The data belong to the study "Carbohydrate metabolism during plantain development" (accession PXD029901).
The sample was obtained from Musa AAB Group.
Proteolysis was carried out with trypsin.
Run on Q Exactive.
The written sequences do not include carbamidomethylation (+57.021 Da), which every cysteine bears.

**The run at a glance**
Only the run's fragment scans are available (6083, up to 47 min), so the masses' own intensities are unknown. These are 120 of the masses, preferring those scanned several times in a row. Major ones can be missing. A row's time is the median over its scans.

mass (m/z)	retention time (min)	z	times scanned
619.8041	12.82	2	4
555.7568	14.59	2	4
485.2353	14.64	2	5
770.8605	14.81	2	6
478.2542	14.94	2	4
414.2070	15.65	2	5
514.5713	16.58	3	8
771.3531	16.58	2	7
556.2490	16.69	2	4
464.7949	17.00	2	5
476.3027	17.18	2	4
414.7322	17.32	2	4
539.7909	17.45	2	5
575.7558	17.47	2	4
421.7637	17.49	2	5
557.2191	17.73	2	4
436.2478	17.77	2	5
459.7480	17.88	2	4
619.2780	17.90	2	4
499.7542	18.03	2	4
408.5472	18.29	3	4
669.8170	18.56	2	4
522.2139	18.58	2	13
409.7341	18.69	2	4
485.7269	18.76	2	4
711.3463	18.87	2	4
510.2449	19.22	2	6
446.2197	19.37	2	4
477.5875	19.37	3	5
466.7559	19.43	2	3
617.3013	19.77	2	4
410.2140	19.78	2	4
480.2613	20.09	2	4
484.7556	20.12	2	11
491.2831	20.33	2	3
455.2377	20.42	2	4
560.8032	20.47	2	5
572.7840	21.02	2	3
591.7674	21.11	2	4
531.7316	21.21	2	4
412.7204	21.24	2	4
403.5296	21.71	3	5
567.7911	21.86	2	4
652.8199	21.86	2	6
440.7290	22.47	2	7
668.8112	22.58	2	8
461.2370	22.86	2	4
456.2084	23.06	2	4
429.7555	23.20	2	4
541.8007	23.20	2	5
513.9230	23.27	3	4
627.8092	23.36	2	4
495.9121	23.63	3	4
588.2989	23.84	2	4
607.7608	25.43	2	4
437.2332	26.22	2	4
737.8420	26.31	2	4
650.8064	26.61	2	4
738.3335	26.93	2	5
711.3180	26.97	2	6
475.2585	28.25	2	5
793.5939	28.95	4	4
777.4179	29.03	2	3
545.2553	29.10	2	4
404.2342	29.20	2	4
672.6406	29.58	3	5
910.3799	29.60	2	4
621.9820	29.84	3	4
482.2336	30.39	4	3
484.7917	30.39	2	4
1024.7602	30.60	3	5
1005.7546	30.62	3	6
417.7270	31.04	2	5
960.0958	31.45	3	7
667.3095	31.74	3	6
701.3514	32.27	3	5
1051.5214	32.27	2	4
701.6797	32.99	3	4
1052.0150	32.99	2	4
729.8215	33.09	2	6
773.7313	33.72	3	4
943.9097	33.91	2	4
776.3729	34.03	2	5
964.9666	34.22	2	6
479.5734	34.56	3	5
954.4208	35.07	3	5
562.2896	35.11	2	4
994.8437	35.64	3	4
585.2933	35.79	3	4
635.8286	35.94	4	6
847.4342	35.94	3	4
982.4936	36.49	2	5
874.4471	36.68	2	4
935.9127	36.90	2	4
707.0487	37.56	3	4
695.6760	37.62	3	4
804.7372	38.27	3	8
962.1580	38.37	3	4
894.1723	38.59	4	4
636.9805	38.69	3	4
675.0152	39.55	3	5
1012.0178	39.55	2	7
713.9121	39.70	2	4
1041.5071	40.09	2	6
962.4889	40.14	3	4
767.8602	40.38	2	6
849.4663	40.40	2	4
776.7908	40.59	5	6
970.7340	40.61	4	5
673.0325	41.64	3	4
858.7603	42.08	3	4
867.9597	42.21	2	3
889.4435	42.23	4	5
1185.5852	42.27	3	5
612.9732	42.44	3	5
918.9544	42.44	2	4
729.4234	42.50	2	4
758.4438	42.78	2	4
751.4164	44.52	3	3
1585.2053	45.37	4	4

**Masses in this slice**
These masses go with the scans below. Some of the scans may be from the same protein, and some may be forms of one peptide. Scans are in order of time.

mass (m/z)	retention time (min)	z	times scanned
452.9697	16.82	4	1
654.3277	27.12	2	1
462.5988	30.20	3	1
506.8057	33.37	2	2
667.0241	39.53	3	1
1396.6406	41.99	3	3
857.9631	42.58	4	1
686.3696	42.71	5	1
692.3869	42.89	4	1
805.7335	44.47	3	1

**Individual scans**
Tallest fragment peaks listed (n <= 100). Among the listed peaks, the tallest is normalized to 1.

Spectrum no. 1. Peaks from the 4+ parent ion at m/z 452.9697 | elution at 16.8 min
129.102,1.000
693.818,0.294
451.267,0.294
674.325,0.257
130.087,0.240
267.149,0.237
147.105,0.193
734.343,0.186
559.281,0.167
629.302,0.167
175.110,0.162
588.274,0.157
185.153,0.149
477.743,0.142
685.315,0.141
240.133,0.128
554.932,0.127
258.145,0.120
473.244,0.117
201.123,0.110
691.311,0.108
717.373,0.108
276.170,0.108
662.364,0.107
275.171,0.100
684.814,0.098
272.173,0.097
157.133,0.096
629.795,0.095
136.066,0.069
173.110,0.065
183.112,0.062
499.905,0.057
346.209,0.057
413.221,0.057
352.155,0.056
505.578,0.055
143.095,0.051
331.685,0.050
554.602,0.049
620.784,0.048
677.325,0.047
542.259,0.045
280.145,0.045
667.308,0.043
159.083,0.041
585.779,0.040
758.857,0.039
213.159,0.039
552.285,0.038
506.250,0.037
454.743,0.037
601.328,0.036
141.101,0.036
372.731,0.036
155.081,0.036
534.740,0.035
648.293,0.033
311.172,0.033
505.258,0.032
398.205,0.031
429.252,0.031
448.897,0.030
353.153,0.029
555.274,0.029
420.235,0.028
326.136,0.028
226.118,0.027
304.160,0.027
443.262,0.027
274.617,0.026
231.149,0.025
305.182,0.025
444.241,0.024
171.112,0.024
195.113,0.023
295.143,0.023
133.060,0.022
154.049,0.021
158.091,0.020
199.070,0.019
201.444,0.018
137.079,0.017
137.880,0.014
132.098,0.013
Fragment matches: 275.171 [y2]; 346.209 [y3]; 413.221 [y7 2+]; 477.743 [y8 2+]; 542.259 [y9 2+]; 585.779 [y10 2+]; 629.302 [y11 2+]; 693.818 [y12 2+]; 505.578 [y13 3+]; 554.602 [y14 3+]; 295.143 [b2]; 552.285 [b4]; 129.102 [y1-H2O]; 130.087 [y1-NH3]; 258.145 [y2-NH3]; 620.784 [y11-NH3 2+]; 684.814 [y12-H2O 2+]; 267.149 [a2]; 685.315 [y12-H2O 2+ isotope]
Rank 1: FFKESSEEERGHAQK, secure, 99%
Source protein: Ferritin (GSMUA_17430.1, A0A804L5H9, Musa acuminata)

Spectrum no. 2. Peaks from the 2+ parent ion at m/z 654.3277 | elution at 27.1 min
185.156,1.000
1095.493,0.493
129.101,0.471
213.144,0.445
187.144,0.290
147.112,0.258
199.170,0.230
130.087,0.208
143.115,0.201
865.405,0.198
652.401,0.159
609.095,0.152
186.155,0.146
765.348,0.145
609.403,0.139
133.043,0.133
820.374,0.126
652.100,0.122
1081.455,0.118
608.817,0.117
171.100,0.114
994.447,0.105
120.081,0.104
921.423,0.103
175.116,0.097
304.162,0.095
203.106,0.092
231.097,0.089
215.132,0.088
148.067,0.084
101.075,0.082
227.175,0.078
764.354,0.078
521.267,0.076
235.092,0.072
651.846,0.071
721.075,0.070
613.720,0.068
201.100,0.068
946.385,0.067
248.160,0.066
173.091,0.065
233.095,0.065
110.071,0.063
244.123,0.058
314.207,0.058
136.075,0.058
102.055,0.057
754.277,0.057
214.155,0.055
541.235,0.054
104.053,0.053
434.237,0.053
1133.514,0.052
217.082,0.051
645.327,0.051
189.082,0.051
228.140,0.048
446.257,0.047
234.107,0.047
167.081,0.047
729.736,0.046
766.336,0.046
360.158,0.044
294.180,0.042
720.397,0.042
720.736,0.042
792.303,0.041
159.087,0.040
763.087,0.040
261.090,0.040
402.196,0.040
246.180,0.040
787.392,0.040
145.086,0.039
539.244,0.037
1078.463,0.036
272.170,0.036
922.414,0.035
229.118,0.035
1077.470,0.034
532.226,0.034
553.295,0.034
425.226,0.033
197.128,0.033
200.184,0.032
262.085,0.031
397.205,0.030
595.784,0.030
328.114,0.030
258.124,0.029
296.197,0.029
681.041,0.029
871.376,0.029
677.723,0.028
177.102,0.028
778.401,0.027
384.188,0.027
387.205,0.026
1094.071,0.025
Fragment matches: 147.112 [y1]; 248.160 [y2]; 434.237 [y3]; 521.267 [y4]; 764.354 [y6]; 865.405 [y7]; 994.447 [y8]; 1095.493 [y9]; 314.207 [b3]; 129.101 [y1-H2O]; 130.087 [y1-NH3]; 1078.463 [y9-NH3]; 539.244 [y9-H2O 2+]; 595.784 [y10-H2O 2+]; 296.197 [b3-H2O]; 645.327 [parent-H2O 2+]; 102.055 [immonium E]
Rank 1: VITETNESWTK, secure, 99%
Source protein: inorganic diphosphatase (GSMUA_178020.1, A0A804JMM6, Musa acuminata)

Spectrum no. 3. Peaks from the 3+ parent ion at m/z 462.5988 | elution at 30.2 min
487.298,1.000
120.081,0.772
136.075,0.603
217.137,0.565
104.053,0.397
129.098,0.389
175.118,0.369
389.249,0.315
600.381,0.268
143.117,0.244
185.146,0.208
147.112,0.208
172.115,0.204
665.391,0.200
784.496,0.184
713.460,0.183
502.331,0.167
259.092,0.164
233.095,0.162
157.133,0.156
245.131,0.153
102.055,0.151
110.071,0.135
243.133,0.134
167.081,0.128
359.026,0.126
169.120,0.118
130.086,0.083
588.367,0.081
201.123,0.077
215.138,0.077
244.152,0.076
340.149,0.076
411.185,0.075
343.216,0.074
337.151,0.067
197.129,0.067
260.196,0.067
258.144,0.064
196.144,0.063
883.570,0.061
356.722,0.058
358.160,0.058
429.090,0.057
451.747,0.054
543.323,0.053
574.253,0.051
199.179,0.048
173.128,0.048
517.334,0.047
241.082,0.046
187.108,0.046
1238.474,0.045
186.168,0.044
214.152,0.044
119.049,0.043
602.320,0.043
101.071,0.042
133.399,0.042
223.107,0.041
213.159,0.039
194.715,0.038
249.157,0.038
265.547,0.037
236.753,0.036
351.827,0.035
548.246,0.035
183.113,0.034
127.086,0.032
Fragment matches: 175.118 [y1]; 487.298 [y4]; 244.152 [y4 2+]; 600.381 [y5]; 713.460 [y6]; 784.496 [y7]; 883.570 [y8]; 245.131 [b2]; 217.137 [a2]; 340.149 [EEV-H2O internal]; 358.160 [EEV internal]; 102.055 [immonium E]; 104.053 [immonium M]
Rank 1: MLEEVAIIPSKR, secure, 99%
Source protein: (wild Malaysian banana) hypothetical protein (GSMUA_126870.1, A0A804IS14, Musa acuminata)

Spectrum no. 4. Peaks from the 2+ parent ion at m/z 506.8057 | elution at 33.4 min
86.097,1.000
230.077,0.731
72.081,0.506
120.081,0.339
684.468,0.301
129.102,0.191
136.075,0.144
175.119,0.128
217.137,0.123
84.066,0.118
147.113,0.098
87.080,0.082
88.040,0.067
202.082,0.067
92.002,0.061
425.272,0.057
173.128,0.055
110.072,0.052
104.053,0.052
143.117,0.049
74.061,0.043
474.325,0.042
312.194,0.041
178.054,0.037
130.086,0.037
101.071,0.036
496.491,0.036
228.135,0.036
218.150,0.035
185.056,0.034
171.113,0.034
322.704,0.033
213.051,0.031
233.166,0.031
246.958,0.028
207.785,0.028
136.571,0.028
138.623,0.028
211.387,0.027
Fragment matches: -
Rank 1: none found

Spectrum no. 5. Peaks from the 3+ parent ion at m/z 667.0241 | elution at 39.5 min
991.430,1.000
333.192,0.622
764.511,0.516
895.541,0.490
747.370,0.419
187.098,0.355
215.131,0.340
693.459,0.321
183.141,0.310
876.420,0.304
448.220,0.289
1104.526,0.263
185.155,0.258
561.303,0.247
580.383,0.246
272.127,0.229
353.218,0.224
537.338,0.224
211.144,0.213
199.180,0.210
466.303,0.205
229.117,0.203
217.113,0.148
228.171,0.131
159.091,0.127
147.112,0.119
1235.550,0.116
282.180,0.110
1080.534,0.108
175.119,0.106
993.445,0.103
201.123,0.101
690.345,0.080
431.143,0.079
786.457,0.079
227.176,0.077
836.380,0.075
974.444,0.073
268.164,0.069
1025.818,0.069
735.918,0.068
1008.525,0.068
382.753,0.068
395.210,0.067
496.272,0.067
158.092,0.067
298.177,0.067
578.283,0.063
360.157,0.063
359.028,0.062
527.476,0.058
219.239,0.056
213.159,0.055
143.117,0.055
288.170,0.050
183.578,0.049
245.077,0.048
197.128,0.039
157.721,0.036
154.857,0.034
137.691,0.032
Fragment matches: 147.112 [y1]; 333.192 [y2]; 448.220 [y3]; 561.303 [y4]; 690.345 [y5]; 747.370 [y6]; 876.420 [y7]; 991.430 [y8]; 1104.526 [y9]; 1235.550 [y10]; 228.171 [b2]; 580.383 [b6]; 693.459 [b7]; 764.511 [b8]; 382.753 [b8 2+]; 895.541 [b9]; 211.144 [b2-NH3]; 282.180 [b6-NH3 2+]; 201.123 [ID-CO internal]; 229.117 [ID internal]; 245.077 [DE internal]; 353.218 [PLAA internal]; 360.157 [MID internal]; 431.143 [DEGE internal]; 466.303 [PLAAL internal]; 537.338 [PLAALA internal]; 159.091 [immonium W]
Rank 1: VKPLAALAMIDEGELDWK, secure, 99%
Source protein: inorganic diphosphatase (GSMUA_178020.1, A0A804JMM6, Musa acuminata)

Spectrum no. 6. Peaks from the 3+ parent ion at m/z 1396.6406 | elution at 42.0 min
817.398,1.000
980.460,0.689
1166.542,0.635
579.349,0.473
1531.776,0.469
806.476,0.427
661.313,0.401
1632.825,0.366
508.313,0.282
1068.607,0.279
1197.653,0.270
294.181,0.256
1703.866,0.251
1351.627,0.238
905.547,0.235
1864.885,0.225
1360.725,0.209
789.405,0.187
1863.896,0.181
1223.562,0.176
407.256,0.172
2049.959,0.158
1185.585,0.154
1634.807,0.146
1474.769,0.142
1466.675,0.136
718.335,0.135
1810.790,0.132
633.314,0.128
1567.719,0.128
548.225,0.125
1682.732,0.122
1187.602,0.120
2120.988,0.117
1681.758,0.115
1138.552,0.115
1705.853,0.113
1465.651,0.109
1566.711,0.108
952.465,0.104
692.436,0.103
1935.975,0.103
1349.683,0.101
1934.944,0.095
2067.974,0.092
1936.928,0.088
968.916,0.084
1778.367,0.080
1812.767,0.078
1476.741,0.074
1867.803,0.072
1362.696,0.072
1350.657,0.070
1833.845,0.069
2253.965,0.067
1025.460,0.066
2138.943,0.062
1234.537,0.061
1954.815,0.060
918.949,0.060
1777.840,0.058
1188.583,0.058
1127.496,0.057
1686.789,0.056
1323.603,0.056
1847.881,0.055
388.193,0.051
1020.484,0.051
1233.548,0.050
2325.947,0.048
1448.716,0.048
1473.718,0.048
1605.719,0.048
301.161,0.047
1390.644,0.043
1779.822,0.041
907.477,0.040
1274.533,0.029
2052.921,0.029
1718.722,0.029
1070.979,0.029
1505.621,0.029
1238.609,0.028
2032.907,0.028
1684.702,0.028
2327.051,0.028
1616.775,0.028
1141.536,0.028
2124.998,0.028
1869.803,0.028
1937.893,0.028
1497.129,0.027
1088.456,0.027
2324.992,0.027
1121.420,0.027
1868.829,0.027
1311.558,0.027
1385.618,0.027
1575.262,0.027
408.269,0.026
Fragment matches: -
Rank 1: none found

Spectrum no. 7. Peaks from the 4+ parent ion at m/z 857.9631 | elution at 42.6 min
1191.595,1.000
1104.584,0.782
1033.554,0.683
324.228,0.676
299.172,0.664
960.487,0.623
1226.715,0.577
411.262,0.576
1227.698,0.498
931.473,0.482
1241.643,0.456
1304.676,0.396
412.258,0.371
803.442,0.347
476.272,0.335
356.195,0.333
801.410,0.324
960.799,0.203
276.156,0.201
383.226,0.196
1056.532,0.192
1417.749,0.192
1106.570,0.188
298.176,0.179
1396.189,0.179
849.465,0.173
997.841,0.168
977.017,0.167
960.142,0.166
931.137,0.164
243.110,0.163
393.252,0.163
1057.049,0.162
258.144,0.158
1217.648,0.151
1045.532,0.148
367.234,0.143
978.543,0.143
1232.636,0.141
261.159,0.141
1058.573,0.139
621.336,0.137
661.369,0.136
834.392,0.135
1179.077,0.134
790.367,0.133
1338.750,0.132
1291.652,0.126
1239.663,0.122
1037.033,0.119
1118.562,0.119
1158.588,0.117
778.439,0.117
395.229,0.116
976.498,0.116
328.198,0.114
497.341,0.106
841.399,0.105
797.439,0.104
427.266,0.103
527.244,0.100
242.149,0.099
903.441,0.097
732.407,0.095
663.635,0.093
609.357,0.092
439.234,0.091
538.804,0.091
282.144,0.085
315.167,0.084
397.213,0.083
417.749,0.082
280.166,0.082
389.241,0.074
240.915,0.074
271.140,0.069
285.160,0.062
Fragment matches: 276.156 [y2]; 389.241 [y3]; 476.272 [y4]; 1033.554 [y9]; 1104.584 [y10]; 1241.643 [y11]; 621.336 [y11 2+]; 976.498 [y18 2+]; 1396.189 [y25 2+]; 931.137 [y25 3+]; 960.142 [y26 3+]; 997.841 [y27 3+]; 324.228 [b3]; 258.144 [y2-H2O]; 778.439 [b14-H2O 2+]; 280.166 [ISP-H2O internal]; 298.176 [ISP internal]; 315.167 [EKG internal]; 411.262 [PIIS internal]; 527.244 [PEKGD internal]; 931.473 [y25 3+ isotope]
Rank 1: LLPIISPLTEFDHPEKGDALHAMELALSIEK as its M+1 isotope, probable, 90%
Source protein: Ferritin (GSMUA_17430.1, A0A804L5H9, Musa acuminata)

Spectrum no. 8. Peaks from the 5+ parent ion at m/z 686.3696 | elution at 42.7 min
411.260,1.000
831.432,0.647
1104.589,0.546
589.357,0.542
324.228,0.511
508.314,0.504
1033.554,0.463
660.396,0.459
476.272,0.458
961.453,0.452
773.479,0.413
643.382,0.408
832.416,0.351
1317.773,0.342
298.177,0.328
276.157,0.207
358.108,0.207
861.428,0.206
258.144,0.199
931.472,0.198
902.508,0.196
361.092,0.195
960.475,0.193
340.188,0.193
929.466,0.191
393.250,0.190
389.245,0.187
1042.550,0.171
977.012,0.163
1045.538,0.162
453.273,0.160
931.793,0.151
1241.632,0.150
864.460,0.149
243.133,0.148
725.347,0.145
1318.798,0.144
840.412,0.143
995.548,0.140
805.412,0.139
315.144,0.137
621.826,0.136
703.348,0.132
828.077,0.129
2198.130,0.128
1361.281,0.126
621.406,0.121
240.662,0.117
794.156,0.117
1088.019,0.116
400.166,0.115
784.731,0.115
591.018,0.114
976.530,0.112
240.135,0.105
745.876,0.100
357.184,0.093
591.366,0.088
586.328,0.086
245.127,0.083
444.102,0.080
Fragment matches: 276.157 [y2]; 389.245 [y3]; 476.272 [y4]; 589.357 [y5]; 660.396 [y6]; 773.479 [y7]; 902.508 [y8]; 1033.554 [y9]; 1104.589 [y10]; 1241.632 [y11]; 976.530 [y18 2+]; 324.228 [b3]; 258.144 [y2-H2O]; 298.177 [ISP internal]; 411.260 [PIIS internal]; 508.314 [PIISP internal]
Rank 1: LLPIISPLTEFDHPEKGDALHAMELALSIEK, probable, 90%
Source protein: Ferritin (GSMUA_17430.1, A0A804L5H9, Musa acuminata)

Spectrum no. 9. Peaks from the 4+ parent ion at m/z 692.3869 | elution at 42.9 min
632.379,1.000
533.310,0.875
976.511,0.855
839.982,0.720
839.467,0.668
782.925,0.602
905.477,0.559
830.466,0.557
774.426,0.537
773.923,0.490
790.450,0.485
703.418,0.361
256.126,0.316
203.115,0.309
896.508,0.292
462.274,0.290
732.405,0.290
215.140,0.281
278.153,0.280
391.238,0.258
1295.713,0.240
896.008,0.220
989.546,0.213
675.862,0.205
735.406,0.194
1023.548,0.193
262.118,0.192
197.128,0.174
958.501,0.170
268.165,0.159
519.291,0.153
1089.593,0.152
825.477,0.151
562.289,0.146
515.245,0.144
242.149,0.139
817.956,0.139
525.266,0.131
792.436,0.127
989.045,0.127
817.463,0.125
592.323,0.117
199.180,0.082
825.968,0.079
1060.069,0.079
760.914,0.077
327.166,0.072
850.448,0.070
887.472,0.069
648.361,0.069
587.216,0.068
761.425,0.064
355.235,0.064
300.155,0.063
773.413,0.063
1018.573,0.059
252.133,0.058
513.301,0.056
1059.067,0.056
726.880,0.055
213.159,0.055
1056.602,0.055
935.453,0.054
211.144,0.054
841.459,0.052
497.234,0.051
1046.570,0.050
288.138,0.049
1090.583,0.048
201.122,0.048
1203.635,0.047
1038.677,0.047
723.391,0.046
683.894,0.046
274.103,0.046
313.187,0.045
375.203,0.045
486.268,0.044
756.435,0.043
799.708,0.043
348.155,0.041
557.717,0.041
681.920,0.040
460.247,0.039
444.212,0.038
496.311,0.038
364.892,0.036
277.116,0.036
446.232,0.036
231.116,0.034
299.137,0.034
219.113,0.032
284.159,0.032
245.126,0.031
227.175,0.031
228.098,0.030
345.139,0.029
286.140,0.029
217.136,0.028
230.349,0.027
Fragment matches: 278.153 [y2]; 391.238 [y3]; 462.274 [y4]; 533.310 [y5]; 632.379 [y6]; 703.418 [y7]; 790.450 [y8]; 905.477 [y9]; 976.511 [y10]; 1089.593 [y11]; 1046.570 [y20 2+]; 215.140 [b2]; 562.289 [b5]; 1295.713 [b11]; 648.361 [b11 2+]; 732.405 [b13 2+]; 782.925 [b14 2+]; 839.467 [b15 2+]; 896.008 [b16 2+]; 989.045 [b18 2+]; 830.466 [b24 3+]; 773.413 [y8-NH3]; 887.472 [y9-H2O]; 958.501 [y10-H2O]; 197.128 [b2-H2O]; 268.165 [b3-H2O]; 756.435 [b7-H2O]; 723.391 [b13-H2O 2+]; 773.923 [b14-H2O 2+]; 1023.548 [b19-H2O 2+]; 1059.067 [b20-H2O 2+]; 199.180 [LI-CO internal]; 211.144 [IP internal]; 213.159 [LV internal]; 219.113 [AF internal]; 227.175 [LI internal]; 242.149 [AVA internal]; 274.103 [ADS internal]; 277.116 [FE internal]; 300.155 [IAD internal]; 313.187 [AVAA internal]; 345.139 [ADSA internal]; 348.155 [AFE internal]; 355.235 [VAAL internal]; 496.311 [PATLI internal]; 774.426 [b14-H2O 2+ isotope]; 896.508 [b16 2+ isotope]; 989.546 [b18 2+ isotope]
Rank 1: LTAFELVHDRIPATLIADSAVAALMK, secure, 99%
Source protein: Methylthioribose-1-phosphate isomerase (GSMUA_177080.1, A0A8D7AG18, Musa acuminata)

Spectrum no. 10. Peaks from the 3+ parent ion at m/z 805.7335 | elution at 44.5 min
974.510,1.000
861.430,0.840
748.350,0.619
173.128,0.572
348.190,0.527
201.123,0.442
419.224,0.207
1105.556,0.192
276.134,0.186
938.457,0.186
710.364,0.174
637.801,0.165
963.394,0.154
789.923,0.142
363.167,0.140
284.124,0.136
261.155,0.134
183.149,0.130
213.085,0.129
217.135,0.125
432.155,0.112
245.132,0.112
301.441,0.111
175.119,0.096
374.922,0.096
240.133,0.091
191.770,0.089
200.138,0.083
Fragment matches: 261.155 [y2]; 419.224 [y4]; 748.350 [y7]; 861.430 [y8]; 974.510 [y9]; 1105.556 [y10]; 201.123 [b2]; 348.190 [b3]; 938.457 [b8]; 173.128 [a2]; 217.135 [ML-CO internal]; 245.132 [ML internal]; 276.134 [FQ internal]; 363.167 [QAY internal]
Rank 1: TVFQAYIDAAETMLIDDVASNK, probable, 90%
Source protein: Methylthioribose-1-phosphate isomerase (GSMUA_177080.1, A0A8D7AG18, Musa acuminata)

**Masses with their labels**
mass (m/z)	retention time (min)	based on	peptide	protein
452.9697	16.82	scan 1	FFKESSEEERGHAQK	Ferritin (A0A804L5H9)
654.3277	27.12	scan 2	VITETNESWTK	inorganic diphosphatase (A0A804JMM6)
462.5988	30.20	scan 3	MLEEVAIIPSKR	(wild Malaysian banana) hypothetical protein (A0A804IS14)
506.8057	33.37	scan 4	unassigned	-
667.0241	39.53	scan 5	VKPLAALAMIDEGELDWK	inorganic diphosphatase (A0A804JMM6)
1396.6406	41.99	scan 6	unassigned	-
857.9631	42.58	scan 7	LLPIISPLTEFDHPEKGDALHAMELALSIEK as its M+1 isotope	Ferritin (A0A804L5H9)
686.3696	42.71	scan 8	LLPIISPLTEFDHPEKGDALHAMELALSIEK	Ferritin (A0A804L5H9)
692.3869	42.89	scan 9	LTAFELVHDRIPATLIADSAVAALMK	Methylthioribose-1-phosphate isomerase (A0A8D7AG18)
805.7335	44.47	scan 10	TVFQAYIDAAETMLIDDVASNK	Methylthioribose-1-phosphate isomerase (A0A8D7AG18)

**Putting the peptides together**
- Scans 1, 7 and 8: 2 peptides of Ferritin (GSMUA_17430.1, A0A804L5H9, Musa acuminata). These scans cover residues 126-140 and 154-184 of its 255 residues.
- Scans 2 and 5: 2 peptides of inorganic diphosphatase (GSMUA_178020.1, A0A804JMM6, Musa acuminata). These scans cover residues 193-210 and 274-284 of its 298 residues.
- Scans 9 and 10: 2 peptides of Methylthioribose-1-phosphate isomerase (GSMUA_177080.1, A0A8D7AG18, Musa acuminata). These scans cover residues 135-156 and 231-256 of its 385 residues.